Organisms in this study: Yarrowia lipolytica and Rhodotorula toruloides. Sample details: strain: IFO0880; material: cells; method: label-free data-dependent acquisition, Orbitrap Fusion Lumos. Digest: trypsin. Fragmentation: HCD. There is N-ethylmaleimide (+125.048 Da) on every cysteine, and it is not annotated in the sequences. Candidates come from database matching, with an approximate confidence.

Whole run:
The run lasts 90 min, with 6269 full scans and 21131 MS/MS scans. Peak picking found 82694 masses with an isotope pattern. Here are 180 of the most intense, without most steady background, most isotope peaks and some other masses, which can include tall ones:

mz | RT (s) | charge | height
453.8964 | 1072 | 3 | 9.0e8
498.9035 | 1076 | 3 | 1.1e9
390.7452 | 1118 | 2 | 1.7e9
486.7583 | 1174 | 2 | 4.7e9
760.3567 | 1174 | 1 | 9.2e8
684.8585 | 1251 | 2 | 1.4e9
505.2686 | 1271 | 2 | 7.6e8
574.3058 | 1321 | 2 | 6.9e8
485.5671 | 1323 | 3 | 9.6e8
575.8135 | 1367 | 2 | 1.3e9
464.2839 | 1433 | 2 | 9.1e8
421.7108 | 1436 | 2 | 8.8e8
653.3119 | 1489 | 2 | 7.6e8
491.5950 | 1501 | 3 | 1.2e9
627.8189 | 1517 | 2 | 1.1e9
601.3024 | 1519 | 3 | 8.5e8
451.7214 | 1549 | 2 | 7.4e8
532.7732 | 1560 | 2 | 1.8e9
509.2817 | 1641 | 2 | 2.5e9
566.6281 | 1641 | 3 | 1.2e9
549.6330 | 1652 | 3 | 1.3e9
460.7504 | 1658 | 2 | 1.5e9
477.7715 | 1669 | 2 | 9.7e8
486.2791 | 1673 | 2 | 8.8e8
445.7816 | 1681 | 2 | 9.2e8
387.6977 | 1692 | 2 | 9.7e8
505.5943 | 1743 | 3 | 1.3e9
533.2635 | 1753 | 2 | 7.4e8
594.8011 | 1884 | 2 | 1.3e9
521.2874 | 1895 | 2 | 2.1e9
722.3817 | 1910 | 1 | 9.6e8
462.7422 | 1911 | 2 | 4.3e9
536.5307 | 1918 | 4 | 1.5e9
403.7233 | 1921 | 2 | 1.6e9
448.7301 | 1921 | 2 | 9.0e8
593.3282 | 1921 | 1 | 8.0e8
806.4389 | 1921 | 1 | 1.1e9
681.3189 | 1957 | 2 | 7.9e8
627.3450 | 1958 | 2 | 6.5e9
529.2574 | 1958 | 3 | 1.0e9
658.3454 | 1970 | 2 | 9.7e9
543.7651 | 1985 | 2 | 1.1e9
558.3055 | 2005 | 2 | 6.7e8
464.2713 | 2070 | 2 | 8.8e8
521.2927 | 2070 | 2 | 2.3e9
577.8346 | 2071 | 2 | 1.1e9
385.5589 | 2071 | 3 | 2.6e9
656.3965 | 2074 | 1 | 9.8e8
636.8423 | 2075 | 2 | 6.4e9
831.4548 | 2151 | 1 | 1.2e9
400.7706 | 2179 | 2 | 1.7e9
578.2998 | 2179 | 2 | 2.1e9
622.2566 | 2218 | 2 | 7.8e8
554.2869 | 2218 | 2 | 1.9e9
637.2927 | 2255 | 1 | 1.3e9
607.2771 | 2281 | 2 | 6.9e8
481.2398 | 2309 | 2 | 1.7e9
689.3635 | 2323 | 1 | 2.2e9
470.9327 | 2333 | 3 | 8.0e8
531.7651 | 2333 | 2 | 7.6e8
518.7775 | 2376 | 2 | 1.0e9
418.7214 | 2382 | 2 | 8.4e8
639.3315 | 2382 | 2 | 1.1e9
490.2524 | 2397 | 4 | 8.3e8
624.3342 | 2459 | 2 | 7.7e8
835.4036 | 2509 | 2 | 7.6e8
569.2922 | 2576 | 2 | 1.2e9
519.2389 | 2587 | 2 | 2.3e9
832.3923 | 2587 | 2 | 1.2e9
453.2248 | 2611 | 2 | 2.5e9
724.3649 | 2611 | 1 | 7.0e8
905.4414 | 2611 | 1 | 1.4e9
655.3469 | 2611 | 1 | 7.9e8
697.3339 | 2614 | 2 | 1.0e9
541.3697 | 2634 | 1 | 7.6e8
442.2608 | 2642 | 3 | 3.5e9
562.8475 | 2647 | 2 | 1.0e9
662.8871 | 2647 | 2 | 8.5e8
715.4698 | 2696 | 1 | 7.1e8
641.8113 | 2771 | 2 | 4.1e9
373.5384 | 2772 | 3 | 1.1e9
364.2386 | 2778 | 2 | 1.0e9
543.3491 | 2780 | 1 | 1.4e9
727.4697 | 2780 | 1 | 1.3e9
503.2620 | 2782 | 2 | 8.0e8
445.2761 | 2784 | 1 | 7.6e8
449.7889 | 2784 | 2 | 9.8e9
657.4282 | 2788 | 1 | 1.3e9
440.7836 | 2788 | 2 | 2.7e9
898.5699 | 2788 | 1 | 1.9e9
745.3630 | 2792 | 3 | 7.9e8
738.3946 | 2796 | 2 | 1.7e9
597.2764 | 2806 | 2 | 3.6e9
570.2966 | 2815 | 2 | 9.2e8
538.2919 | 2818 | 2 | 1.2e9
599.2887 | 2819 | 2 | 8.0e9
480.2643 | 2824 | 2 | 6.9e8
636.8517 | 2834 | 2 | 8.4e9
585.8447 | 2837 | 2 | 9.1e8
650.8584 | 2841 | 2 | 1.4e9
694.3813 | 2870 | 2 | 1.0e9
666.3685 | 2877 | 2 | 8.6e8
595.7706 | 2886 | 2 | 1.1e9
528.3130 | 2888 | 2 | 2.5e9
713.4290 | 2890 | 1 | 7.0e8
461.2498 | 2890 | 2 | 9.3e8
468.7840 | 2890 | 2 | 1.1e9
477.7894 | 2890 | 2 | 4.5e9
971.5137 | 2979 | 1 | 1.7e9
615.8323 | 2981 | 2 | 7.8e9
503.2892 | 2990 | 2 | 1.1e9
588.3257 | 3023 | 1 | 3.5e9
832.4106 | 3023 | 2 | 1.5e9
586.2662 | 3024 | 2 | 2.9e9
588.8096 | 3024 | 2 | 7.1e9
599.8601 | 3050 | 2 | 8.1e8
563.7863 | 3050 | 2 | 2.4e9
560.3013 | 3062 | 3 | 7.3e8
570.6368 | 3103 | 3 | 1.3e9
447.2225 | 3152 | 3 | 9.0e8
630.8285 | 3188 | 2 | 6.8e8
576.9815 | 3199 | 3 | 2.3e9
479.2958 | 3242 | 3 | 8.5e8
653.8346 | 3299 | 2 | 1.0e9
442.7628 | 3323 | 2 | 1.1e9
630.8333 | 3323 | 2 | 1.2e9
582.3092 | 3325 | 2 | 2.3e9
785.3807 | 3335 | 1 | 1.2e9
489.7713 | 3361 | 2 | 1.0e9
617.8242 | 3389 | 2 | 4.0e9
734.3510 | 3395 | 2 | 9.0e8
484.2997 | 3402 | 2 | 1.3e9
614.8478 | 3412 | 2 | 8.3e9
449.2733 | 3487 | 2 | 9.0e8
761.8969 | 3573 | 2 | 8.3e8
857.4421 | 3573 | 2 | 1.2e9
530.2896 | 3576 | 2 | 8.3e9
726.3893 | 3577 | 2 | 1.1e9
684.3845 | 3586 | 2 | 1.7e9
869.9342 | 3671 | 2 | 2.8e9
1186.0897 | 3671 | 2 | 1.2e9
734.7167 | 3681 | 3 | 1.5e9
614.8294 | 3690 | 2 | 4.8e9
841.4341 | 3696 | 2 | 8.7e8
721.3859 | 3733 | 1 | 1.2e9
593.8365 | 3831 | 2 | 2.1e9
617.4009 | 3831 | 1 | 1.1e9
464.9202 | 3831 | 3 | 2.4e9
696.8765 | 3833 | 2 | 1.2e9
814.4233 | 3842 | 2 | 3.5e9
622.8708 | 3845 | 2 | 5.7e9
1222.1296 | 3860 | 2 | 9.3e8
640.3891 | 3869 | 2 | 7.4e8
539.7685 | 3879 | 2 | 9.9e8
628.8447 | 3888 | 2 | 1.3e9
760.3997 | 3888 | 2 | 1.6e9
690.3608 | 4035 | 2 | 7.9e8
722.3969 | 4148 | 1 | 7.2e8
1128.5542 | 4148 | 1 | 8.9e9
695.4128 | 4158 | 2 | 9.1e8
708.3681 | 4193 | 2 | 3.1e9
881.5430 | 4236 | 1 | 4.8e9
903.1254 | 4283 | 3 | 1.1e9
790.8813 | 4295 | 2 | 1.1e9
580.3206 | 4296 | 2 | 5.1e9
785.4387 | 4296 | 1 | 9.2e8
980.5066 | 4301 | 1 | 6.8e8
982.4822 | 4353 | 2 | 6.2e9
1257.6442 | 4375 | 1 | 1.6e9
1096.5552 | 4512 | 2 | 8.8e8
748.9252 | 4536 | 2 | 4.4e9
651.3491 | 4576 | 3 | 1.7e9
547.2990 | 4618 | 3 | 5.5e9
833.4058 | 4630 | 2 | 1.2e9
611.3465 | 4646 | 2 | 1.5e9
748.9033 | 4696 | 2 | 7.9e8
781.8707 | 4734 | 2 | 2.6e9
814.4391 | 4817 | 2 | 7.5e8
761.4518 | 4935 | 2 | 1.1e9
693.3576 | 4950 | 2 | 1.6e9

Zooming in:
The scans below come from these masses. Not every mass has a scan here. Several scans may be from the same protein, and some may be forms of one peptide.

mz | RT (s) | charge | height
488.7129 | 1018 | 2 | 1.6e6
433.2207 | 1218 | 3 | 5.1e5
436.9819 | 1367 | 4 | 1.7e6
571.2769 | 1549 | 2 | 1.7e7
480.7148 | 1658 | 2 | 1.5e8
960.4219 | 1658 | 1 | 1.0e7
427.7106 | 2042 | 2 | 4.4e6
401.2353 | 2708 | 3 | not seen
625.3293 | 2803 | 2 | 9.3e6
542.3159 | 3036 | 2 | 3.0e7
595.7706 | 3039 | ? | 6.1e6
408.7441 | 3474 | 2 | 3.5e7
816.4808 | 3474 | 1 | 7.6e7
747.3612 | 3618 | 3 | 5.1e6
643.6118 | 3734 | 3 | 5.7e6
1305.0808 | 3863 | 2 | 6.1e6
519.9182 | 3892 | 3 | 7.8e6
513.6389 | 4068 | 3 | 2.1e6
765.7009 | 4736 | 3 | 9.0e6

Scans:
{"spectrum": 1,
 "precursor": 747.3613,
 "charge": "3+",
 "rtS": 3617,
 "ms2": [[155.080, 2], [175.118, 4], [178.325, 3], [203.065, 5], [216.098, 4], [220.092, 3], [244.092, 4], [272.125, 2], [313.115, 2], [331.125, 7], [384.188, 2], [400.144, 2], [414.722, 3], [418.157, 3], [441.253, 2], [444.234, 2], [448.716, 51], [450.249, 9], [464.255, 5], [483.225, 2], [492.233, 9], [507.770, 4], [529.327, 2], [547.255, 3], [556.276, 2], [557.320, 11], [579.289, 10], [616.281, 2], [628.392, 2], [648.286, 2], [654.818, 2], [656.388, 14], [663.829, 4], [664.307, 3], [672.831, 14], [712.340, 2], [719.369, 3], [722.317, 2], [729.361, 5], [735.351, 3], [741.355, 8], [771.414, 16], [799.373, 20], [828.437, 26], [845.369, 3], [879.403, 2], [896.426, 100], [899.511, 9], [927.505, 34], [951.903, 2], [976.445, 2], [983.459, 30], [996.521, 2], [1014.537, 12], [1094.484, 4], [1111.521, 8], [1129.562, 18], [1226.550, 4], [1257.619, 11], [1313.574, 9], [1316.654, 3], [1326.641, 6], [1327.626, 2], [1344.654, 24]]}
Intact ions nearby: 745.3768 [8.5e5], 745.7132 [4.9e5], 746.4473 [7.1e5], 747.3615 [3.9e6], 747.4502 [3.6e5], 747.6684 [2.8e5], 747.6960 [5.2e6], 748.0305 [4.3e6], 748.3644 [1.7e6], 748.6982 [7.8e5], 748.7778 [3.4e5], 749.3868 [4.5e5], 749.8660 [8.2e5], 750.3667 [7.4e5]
Peak assignments: 175.118 y1 | 450.249 y3 | 579.289 y4 | 799.373 y6 | 896.426 y7 | 448.716 y7²⁺ | 983.459 y8 | 492.233 y8²⁺ | 1111.521 y9 | 1226.550 y10 | 1313.574 y11 | 444.234 b3 | 557.320 b4 | 656.388 b5 | 771.414 b6 | 828.437 b7 | 414.722 b7²⁺ | 927.505 b8 | 464.255 b8²⁺ | 1014.537 b9 | 507.770 b9²⁺ | 1129.562 b10 | 1257.619 b11 | 1344.654 b12 | 672.831 b12²⁺ | 879.403 y7-NH3 | 483.225 y8-H2O²⁺ | 1094.484 y9-NH3 | 547.255 y9-H2O²⁺ | 648.286 y11-H2O²⁺ | 996.521 b9-H2O | 556.276 b10-H2O²⁺ | 1326.641 b12-H2O | 1327.626 b12-NH3 | 663.829 b12-H2O²⁺ | 529.327 a4 | 628.392 a5 | 899.511 a8 | 1316.654 a12 | 741.355 precursor-H2O³⁺ | 155.080 internal PG | 203.065 internal SD | 216.098 internal QS | 244.092 internal DQ | 272.125 internal VDG | 313.115 internal SDQ-H2O | 331.125 internal SDQ | 418.157 internal SDQS | 722.317 internal PGYEFQ
Match: RTWIVDGVSDQSPGYEFQR
Probability: 0.99
Alternatives: none
Protein: E3 ubiquitin-protein ligase (FGENESH: predicted gene_6.311, A0A0K3CEZ9)

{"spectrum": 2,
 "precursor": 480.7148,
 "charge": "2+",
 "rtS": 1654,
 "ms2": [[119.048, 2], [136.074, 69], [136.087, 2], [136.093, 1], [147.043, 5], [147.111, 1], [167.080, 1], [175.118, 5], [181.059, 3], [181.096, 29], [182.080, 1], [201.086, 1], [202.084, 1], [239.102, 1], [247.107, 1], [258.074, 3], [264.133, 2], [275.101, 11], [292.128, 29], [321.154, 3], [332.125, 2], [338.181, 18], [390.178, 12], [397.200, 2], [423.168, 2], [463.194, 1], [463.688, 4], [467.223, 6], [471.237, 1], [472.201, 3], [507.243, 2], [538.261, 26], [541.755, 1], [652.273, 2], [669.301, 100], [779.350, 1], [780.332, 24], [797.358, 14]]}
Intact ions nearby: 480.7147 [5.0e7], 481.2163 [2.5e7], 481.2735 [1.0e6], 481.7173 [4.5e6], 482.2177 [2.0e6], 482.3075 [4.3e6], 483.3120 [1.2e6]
Peak assignments: 175.118 y1 | 338.181 y2 | 467.223 y3 | 538.261 y4 | 669.301 y5 | 797.358 y6 | 292.128 b2 | 423.168 b3 | 321.154 y2-NH3 | 652.273 y5-NH3 | 779.350 y6-H2O | 780.332 y6-NH3 | 390.178 y6-H2O²⁺ | 275.101 b2-NH3 | 264.133 a2 | 472.201 precursor-NH3²⁺ | 201.086 internal AE | 332.125 internal MAE | 136.074 immonium Y
Match: YQMAEYR
Probability: 0.99
Alternatives: none
Protein: AMP deaminase (FGENESH: predicted gene_16.110, A0A0K3CQE8)

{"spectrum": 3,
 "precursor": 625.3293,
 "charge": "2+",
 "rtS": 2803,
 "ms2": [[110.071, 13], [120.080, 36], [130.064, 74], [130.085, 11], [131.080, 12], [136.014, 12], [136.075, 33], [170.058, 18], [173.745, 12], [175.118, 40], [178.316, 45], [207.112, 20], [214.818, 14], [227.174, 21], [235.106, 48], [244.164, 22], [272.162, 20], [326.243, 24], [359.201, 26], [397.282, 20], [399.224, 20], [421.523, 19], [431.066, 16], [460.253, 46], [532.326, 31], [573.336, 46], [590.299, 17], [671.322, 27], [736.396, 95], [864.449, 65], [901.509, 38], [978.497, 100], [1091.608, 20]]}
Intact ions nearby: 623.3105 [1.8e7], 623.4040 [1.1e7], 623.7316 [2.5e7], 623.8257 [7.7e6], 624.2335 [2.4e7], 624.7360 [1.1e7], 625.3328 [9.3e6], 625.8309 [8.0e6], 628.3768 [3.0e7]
Peak assignments: 175.118 y1 | 359.201 y3 | 460.253 y4 | 573.336 y5 | 736.396 y6 | 864.449 y7 | 272.162 b3 | 978.497 b9 | 131.080 a2 | 244.164 a3 | 399.224 internal LTSP | 136.075 immonium Y
Match: SAINQYLTSPR
Probability: 0.99
Alternatives: none
Protein: a variant or close relative of Cell cycle checkpoint protein rad17 (Rt10032_c14g5241, A0A511KNX7)

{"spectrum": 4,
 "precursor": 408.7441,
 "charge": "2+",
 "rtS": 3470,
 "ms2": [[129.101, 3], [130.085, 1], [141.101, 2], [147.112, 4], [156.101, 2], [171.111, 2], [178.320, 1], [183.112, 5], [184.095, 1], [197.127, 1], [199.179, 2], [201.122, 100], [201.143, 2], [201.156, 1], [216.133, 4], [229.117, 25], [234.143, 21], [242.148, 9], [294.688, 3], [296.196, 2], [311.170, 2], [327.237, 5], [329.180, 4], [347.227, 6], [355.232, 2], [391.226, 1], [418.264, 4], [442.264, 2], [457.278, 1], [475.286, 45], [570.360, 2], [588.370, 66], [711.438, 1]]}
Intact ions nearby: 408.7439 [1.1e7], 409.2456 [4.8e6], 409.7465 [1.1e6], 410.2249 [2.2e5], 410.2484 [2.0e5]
Peak assignments: 147.112 y1 | 234.143 y2 | 347.227 y3 | 418.264 y4 | 475.286 y5 | 588.370 y6 | 294.688 y6²⁺ | 229.117 b2 | 129.101 y1-H2O | 130.085 y1-NH3 | 216.133 y2-H2O | 457.278 y5-H2O | 570.360 y6-H2O | 201.122 a2 | 171.111 internal LG | 242.148 internal LGA | 329.180 internal GAIS | 355.232 internal LLGA
Match: DLLGAISK
Probability: 0.98
Alternatives: none
Protein: Proteophosphoglycan ppg4 (AAT19DRAFT_11523, A0A2S9ZX09)

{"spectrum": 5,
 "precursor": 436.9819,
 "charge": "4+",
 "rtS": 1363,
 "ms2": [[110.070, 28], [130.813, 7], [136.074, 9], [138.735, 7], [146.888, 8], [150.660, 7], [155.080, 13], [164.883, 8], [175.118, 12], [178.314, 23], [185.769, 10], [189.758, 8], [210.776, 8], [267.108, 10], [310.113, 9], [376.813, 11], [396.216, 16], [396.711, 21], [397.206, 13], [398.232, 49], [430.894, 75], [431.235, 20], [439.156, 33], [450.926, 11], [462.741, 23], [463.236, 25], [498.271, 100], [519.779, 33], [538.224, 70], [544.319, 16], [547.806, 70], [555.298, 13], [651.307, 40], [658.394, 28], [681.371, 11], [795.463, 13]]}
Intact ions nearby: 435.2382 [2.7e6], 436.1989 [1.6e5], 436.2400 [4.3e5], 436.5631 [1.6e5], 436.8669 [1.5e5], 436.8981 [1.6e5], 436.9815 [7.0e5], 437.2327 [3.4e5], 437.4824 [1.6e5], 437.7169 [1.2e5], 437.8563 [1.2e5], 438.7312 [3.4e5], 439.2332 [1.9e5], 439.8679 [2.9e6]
Peak assignments: 658.394 y7 | 795.463 y8 | 398.232 y8²⁺ | 498.271 y10²⁺ | 547.806 y11²⁺ | 310.113 b3 | 439.156 b4 | 538.224 b5 | 651.307 b6 | 267.108 internal HE | 110.070 immonium H
Match: DGHEVIVAEHGGAAVRK
Probability: 0.90
Alternatives: none
Protein: BY PROTMAP: gi|472583857|gb|EMS21473.1| two-component system, chemotaxis family, sensor kinase Cph1 [Rhodosporidium toruloides NP11] gi|647403657|emb|CDR49748.1| RHTO0S31e00738g1_1 [Rhodosporidium... (FGENESH: predicted gene_16.39, A0A0K3CR20)

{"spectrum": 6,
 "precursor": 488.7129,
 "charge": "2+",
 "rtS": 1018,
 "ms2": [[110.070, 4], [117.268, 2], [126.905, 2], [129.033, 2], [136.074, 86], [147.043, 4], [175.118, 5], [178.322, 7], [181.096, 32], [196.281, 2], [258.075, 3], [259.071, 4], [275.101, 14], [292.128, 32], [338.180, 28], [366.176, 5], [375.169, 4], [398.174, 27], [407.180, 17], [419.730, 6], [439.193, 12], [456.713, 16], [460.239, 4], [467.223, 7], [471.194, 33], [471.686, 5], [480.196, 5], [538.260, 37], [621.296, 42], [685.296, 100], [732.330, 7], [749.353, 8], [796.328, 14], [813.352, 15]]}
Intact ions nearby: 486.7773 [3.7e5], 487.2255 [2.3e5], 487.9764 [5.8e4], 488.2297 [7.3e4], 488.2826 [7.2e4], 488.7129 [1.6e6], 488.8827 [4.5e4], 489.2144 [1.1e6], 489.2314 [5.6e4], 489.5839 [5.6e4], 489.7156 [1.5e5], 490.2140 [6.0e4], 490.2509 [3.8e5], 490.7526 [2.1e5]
Relative to scan 2, the neutral mass is about 16.00 Da heavier. The peaks in common include that scan's b2, y1, y2, y3 and y4. Moved by the same mass: that scan's y5 to 685.296, y6 to 813.352.
Peak assignments: 175.118 y1 | 338.180 y2 | 467.223 y3 | 538.260 y4 | 685.296 y5 | 813.352 y6 | 407.180 y6²⁺ | 292.128 b2 | 621.296 y5-CH4SO | 749.353 y6-CH4SO | 796.328 y6-NH3 | 398.174 y6-H2O²⁺ | 275.101 b2-NH3 | 456.713 precursor-CH4SO²⁺ | 480.196 precursor-NH3²⁺ | 136.074 immonium Y
Match: YQM(ox)AEYR
Probability: 0.99
Alternatives: none
Protein: AMP deaminase (FGENESH: predicted gene_16.110, A0A0K3CQE8)

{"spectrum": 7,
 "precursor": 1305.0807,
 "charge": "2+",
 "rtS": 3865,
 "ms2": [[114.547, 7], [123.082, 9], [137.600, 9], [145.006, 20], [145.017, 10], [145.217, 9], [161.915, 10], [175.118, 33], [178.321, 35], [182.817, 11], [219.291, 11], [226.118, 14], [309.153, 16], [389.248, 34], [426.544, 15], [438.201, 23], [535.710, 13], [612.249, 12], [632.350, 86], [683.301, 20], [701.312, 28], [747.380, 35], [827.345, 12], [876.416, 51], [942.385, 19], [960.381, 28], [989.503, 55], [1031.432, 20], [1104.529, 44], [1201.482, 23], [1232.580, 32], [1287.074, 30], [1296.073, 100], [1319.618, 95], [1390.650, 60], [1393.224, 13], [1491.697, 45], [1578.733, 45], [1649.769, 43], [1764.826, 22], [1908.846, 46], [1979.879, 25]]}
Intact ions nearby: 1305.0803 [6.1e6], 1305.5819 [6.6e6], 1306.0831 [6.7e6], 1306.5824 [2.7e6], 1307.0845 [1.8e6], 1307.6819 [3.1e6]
Peak assignments: 175.118 y1 | 389.248 y3 | 632.350 y5 | 747.380 y6 | 876.416 y7 | 989.503 y8 | 1104.529 y9 | 1232.580 y10 | 1319.618 y11 | 1390.650 y12 | 1491.697 y13 | 1578.733 y14 | 1649.769 y15 | 1908.846 y18 | 1979.879 y19 | 226.118 b3 | 701.312 b8 | 960.381 b11 | 1031.432 b12 | 309.153 b4-H2O | 438.201 b5-H2O | 683.301 b8-H2O | 827.345 b10-H2O | 942.385 b11-H2O | 1201.482 b14-H2O | 1296.073 precursor-H2O²⁺
Match: GPATESSAGSDASTASQDIEDGWTLR
Probability: 0.99
Alternatives: none
Protein: E3 ubiquitin-protein ligase (FGENESH: predicted gene_6.311, A0A0K3CEZ9)

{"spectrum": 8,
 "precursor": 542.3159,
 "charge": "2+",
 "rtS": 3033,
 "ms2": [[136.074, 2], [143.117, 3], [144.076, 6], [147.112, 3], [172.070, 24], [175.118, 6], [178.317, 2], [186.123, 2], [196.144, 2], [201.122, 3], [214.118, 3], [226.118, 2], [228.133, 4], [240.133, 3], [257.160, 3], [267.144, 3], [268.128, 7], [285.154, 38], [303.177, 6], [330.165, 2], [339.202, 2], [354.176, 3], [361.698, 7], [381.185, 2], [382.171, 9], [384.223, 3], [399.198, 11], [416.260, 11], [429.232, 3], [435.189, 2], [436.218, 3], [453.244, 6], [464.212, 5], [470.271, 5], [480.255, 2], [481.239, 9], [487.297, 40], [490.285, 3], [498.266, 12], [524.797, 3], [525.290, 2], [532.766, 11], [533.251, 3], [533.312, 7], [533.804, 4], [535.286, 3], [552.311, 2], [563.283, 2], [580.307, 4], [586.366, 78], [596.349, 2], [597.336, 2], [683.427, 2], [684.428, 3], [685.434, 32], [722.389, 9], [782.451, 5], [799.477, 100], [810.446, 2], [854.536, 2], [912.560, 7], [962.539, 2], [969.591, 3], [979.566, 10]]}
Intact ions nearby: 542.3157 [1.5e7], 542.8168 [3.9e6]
Peak assignments: 175.118 y1 | 303.177 y2 | 416.260 y3 | 487.297 y4 | 586.366 y5 | 685.434 y6 | 799.477 y7 | 912.560 y8 | 969.591 y9 | 172.070 b2 | 285.154 b3 | 399.198 b4 | 498.266 b5 | 597.336 b6 | 470.271 y4-NH3 | 782.451 y7-NH3 | 267.144 b3-H2O | 268.128 b3-NH3 | 381.185 b4-H2O | 382.171 b4-NH3 | 480.255 b5-H2O | 481.239 b5-NH3 | 580.307 b6-NH3 | 144.076 a2 | 257.160 a3 | 533.312 precursor-H2O²⁺ | 533.804 precursor-NH3²⁺ | 186.123 internal NV-CO | 214.118 internal NV | 228.133 internal LN | 384.223 internal GLNV
Match: NGLNVVALQR
Probability: 0.99
Alternatives: none
Protein: RHTO0S02e03136g1_1 (RHTO0S_02e03136g, A0A061AP85)

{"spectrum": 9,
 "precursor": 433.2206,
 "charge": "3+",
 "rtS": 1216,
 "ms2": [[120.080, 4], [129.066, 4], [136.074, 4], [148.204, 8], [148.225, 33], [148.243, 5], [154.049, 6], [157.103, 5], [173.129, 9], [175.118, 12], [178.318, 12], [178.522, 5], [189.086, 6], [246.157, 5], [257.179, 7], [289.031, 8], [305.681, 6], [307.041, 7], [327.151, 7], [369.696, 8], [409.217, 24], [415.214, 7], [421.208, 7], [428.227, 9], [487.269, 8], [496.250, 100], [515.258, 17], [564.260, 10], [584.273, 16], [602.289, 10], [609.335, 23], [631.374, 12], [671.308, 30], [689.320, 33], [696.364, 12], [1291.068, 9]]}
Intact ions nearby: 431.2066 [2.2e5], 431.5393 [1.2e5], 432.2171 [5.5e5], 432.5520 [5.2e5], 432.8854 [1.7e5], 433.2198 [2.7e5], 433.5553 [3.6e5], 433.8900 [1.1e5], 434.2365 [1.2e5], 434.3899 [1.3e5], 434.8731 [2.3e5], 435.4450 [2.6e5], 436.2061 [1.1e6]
Peak assignments: 175.118 y1 | 246.157 y2 | 409.217 y3 | 496.250 y4 | 609.335 y5 | 696.364 y6 | 428.227 b4 | 515.258 b5 | 602.289 b6 | 689.320 b7 | 584.273 b6-H2O | 671.308 b7-H2O | 136.074 immonium Y
Match: RSPSSSSLSYAR
Probability: 0.99
Alternatives: none
Protein: Proteophosphoglycan ppg4 (AAT19DRAFT_11523, A0A2S9ZX09)

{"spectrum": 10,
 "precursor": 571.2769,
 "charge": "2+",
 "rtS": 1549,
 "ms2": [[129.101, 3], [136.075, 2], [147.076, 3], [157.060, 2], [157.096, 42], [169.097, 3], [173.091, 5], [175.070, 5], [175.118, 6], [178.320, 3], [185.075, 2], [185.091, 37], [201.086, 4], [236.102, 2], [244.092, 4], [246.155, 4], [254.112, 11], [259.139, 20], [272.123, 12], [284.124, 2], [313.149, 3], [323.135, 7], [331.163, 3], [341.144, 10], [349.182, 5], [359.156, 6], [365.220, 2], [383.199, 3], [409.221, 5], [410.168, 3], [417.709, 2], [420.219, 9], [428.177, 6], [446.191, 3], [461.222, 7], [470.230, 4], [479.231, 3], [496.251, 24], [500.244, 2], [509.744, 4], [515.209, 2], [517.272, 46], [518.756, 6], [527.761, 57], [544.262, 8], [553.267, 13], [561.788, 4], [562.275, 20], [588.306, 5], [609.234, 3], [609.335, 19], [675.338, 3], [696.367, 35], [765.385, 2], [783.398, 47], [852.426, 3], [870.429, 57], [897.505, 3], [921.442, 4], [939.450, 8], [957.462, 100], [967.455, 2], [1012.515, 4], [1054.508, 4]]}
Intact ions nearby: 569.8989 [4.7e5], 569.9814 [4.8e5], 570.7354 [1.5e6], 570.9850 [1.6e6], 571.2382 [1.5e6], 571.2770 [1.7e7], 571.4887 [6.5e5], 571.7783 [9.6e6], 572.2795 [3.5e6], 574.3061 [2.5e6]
Relative to scan 9, this peptide measures about 156.10 Da lighter. Shared peaks include that scan's y1, y2, y3, y4, y5 and y6. Shifted by that mass: scan 9's b4 to 272.123 (b3 here), b5 to 359.156 (b4 here), b6 to 446.191 (b5 here).
Peak assignments: 175.118 y1 | 246.155 y2 | 409.221 y3 | 496.251 y4 | 609.335 y5 | 696.367 y6 | 783.398 y7 | 870.429 y8 | 957.462 y9 | 479.231 y9²⁺ | 1054.508 y10 | 527.761 y10²⁺ | 185.091 b2 | 272.123 b3 | 359.156 b4 | 446.191 b5 | 765.385 y7-H2O | 383.199 y7-H2O²⁺ | 852.426 y8-H2O | 939.450 y9-H2O | 470.230 y9-H2O²⁺ | 518.756 y10-H2O²⁺ | 254.112 b3-H2O | 341.144 b4-H2O | 428.177 b5-H2O | 515.209 b6-H2O | 157.096 a2 | 331.163 a4 | 562.275 precursor-H2O²⁺ | 147.076 internal SS-CO | 157.060 internal SS-H2O | 175.070 internal SS | 136.075 immonium Y
Match: SPSSSSLSYAR
Probability: 0.99
Alternatives: none
Protein: Proteophosphoglycan ppg4 (AAT19DRAFT_11523, A0A2S9ZX09)

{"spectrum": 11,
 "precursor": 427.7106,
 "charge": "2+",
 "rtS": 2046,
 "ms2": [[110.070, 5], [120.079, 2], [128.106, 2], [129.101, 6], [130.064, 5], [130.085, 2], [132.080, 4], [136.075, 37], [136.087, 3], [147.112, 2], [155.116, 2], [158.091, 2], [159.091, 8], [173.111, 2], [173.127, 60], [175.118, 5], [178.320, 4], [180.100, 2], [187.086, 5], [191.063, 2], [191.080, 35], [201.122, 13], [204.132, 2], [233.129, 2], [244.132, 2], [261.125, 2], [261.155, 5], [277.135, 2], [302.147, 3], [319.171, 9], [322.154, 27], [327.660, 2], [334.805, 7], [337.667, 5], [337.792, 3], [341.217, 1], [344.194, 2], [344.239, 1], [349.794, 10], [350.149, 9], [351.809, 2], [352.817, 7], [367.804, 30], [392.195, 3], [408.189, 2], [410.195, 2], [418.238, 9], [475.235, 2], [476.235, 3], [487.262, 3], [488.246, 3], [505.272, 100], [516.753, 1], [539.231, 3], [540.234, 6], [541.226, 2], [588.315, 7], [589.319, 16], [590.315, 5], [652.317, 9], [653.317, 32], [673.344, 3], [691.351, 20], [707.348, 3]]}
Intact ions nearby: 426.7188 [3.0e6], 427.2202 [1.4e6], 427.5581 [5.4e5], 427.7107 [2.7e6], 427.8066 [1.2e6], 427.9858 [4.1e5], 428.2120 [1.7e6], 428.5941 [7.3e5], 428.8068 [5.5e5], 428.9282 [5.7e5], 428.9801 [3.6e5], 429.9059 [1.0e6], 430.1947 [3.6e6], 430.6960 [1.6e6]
Peak assignments: 175.118 y1 | 319.171 y3 | 418.238 y4 | 505.272 y5 | 691.351 y6 | 350.149 b2 | 158.091 y1-NH3 | 302.147 y3-NH3 | 487.262 y5-H2O | 488.246 y5-NH3 | 244.132 y5-H2O²⁺ | 673.344 y6-H2O | 337.667 y6-NH3²⁺ | 322.154 a2 | 136.075 immonium Y | 159.091 immonium W
Match: YWSVGSR
Probability: 0.90
Alternatives: none
Protein: Autophagy protein 5 (FGENESH: predicted gene_12.75, A0A0K3CK27)
Another precursor seems to contribute: TVLM(ox)MGGK, 2+, precursor 426.72. Ions: 147.112 y1 | 201.122 b2 | 204.132 y2 | 261.155 y3 | 392.195 y4 | 539.231 y5 | 652.317 y6

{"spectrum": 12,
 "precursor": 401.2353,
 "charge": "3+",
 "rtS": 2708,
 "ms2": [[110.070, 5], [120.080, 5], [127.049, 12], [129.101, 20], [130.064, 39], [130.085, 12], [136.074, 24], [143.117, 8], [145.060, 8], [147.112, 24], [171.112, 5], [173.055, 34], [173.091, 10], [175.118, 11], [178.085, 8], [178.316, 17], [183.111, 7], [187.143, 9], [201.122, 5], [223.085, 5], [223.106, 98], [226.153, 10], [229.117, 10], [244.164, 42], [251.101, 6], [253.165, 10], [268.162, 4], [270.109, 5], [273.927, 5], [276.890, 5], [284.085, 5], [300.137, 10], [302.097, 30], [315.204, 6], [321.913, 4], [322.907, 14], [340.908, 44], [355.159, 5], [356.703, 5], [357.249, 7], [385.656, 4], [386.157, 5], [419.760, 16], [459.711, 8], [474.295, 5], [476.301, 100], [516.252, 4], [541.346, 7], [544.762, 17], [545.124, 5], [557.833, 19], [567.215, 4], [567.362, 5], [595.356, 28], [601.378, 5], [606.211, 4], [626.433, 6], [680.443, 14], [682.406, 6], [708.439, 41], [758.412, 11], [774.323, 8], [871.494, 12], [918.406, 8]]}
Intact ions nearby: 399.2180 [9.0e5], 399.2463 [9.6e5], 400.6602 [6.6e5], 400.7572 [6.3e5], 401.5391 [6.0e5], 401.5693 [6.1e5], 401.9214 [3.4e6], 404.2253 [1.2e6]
Peak assignments: 147.112 y1 | 244.164 y2 | 357.249 y3 | 682.406 y6 | 419.760 y7²⁺ | 476.301 y8²⁺ | 557.833 y9²⁺ | 251.101 b2 | 129.101 y1-H2O | 130.085 y1-NH3 | 226.153 y2-H2O | 223.106 a2 | 136.074 immonium Y
Match: SYIRPVELPK
Probability: 0.99
Alternatives: none
Protein: AMP deaminase (FGENESH: predicted gene_16.110, A0A0K3CQE8)

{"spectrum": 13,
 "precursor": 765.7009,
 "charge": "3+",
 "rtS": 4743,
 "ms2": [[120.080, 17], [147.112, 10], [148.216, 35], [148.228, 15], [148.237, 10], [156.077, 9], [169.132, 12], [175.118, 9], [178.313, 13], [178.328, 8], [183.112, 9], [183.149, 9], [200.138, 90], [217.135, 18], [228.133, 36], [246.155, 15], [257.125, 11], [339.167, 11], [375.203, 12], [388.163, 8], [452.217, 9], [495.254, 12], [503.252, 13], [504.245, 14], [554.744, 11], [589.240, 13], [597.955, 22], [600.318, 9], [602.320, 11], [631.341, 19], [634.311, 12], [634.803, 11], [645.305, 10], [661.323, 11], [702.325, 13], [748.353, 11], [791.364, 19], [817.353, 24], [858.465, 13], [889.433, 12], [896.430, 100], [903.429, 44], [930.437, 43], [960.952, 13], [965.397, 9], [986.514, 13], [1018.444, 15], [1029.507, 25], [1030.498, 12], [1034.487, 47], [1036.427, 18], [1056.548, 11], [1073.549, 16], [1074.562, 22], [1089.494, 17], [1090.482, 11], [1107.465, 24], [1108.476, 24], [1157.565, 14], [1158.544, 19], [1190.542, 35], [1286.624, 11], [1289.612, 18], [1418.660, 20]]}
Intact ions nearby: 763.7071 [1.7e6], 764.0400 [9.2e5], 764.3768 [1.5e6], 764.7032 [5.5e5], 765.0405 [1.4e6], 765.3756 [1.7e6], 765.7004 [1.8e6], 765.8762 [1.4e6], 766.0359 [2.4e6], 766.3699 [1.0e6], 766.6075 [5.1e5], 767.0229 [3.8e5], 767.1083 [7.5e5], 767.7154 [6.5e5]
Peak assignments: 156.077 y1 | 495.254 y4 | 903.429 y8 | 452.217 y8²⁺ | 1089.494 y10 | 1190.542 y11 | 1289.612 y12 | 645.305 y12²⁺ | 1418.660 y13 | 791.364 y14²⁺ | 896.430 y16²⁺ | 960.952 y17²⁺ | 1034.487 y18²⁺ | 228.133 b2 | 375.203 b3 | 504.245 b4 | 200.138 a2 | 503.252 internal EPLY | 602.320 internal PLYEV | 120.080 immonium F
Match: NIFEPLYEVTADPSSHPELH
Probability: 0.99
Alternatives: none
Protein: AMP deaminase (FGENESH: predicted gene_16.110, A0A0K3CQE8)

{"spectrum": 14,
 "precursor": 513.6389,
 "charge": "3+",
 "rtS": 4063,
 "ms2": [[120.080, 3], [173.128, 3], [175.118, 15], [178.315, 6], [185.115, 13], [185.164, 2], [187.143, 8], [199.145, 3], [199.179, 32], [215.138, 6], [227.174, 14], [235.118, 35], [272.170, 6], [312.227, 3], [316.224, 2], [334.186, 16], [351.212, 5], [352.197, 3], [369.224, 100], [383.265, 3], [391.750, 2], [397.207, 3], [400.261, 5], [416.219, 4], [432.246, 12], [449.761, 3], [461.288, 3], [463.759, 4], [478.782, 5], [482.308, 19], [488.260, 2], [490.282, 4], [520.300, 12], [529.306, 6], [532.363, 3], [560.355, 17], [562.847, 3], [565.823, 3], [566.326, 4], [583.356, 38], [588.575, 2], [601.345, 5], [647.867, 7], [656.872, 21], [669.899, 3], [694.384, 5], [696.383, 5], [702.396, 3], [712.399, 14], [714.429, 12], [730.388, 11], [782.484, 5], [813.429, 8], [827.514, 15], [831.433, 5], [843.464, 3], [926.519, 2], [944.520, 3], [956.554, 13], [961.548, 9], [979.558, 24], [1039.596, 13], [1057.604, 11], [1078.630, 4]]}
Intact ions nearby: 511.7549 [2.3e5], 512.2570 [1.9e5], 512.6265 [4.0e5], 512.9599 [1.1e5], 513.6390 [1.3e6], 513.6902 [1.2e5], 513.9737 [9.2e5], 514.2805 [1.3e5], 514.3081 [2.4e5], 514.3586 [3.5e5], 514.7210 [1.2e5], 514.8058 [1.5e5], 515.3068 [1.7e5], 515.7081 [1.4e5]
Peak assignments: 175.118 y1 | 272.170 y2 | 369.224 y3 | 185.115 y3²⁺ | 482.308 y4 | 583.356 y5 | 712.399 y6 | 979.558 y9 | 490.282 y9²⁺ | 1078.630 y10 | 656.872 y12²⁺ | 227.174 b2 | 461.288 b4 | 560.355 b5 | 714.429 b7 | 827.514 b8 | 956.554 b9 | 478.782 b9²⁺ | 1057.604 b10 | 529.306 b10²⁺ | 351.212 y3-H2O | 352.197 y3-NH3 | 566.326 y5-NH3 | 694.384 y6-H2O | 961.548 y9-H2O | 647.867 y12-H2O²⁺ | 1039.596 b10-H2O | 520.300 b10-H2O²⁺ | 199.179 a2 | 532.363 a5 | 187.143 internal TL-CO | 215.138 internal TL | 235.118 internal PH | 334.186 internal PHV | 397.207 internal PGLE | 488.260 internal PHVPG | 601.345 internal PHVPGL
Match: LLPHVPGLETLPPR
Probability: 0.99
Alternatives: none
Protein: BY PROTMAP: gi|472586996|gb|EMS24495.1| glucose inhibited division protein A [Rhodosporidium toruloides NP11] gi|647394819|emb|CDR36053.1| RHTO0S01e13168g1_1 [Rhodosporidium toruloides] (FGENESH: predicted gene_2.322, A0A0K3C9J3)

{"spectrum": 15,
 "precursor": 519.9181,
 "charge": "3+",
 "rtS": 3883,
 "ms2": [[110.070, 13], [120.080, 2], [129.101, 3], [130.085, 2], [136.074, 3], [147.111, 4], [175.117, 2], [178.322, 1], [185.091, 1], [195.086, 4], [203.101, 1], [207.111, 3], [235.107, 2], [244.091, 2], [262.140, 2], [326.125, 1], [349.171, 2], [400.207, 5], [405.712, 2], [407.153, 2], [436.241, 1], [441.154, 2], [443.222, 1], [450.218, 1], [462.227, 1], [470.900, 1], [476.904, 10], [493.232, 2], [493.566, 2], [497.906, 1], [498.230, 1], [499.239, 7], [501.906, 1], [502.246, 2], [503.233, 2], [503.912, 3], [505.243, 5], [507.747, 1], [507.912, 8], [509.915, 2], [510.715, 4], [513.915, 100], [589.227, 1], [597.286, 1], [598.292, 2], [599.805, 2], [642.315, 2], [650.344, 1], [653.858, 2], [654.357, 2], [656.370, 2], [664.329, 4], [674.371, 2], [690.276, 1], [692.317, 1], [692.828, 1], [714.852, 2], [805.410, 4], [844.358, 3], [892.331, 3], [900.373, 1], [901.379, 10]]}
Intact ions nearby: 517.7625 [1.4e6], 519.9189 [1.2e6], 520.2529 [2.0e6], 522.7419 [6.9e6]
Peak assignments: none made
Match: no confident match

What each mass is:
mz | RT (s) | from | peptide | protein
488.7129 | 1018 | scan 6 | YQM(ox)AEYR | AMP deaminase (A0A0K3CQE8)
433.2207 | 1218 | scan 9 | RSPSSSSLSYAR | Proteophosphoglycan ppg4 (A0A2S9ZX09)
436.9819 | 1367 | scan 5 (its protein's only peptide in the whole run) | DGHEVIVAEHGGAAVRK | BY PROTMAP: gi|472583857|gb|EMS21473.1| two-component system, chemotaxis family, sensor kinase Cph1 [Rhodosporidium toruloides NP11] gi|647403657|emb|CDR49748.1| RHTO0S31e00738g1_1 [Rhodosporidium... (A0A0K3CR20) (rests on one peptide)
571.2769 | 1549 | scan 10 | SPSSSSLSYAR | Proteophosphoglycan ppg4 (A0A2S9ZX09)
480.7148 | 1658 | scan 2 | YQMAEYR | AMP deaminase (A0A0K3CQE8)
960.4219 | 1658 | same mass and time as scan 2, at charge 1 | YQMAEYR | AMP deaminase (A0A0K3CQE8)
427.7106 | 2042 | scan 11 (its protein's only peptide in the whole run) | YWSVGSR | Autophagy protein 5 (A0A0K3CK27) (rests on one peptide)
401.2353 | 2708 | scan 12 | SYIRPVELPK | AMP deaminase (A0A0K3CQE8)
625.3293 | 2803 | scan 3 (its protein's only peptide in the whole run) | SAINQYLTSPR | a variant or close relative of Cell cycle checkpoint protein rad17 (A0A511KNX7) (rests on one peptide)
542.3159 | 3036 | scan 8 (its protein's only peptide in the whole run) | NGLNVVALQR | RHTO0S02e03136g1_1 (A0A061AP85) (rests on one peptide)
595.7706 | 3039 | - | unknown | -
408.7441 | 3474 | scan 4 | DLLGAISK | Proteophosphoglycan ppg4 (A0A2S9ZX09)
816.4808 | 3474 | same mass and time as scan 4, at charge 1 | DLLGAISK | Proteophosphoglycan ppg4 (A0A2S9ZX09)
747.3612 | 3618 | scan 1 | RTWIVDGVSDQSPGYEFQR | E3 ubiquitin-protein ligase (A0A0K3CEZ9)
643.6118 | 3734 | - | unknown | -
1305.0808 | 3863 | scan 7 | GPATESSAGSDASTASQDIEDGWTLR | E3 ubiquitin-protein ligase (A0A0K3CEZ9)
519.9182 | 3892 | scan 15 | unknown | -
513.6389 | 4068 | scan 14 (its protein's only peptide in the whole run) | LLPHVPGLETLPPR | BY PROTMAP: gi|472586996|gb|EMS24495.1| glucose inhibited division protein A [Rhodosporidium toruloides NP11] gi|647394819|emb|CDR36053.1| RHTO0S01e13168g1_1 [Rhodosporidium toruloides] (A0A0K3C9J3) (rests on one peptide)
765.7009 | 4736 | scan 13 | NIFEPLYEVTADPSSHPELH | AMP deaminase (A0A0K3CQE8)

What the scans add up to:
- Scans 1 and 7: 2 peptides of E3 ubiquitin-protein ligase (FGENESH: predicted gene_6.311, A0A0K3CEZ9). These scans cover residues 88-113 and 741-759 of its 2024 residues.
- Scans 2, 6, 12 and 13: 3 peptides of AMP deaminase (FGENESH: predicted gene_16.110, A0A0K3CQE8). These scans cover residues 262-271, 541-547 and 603-622 of its 934 residues.
- Scans 4, 9 and 10: 3 peptides of Proteophosphoglycan ppg4 (AAT19DRAFT_11523, A0A2S9ZX09). These scans cover residues 1097-1108 and 1179-1186 of its 1197 residues.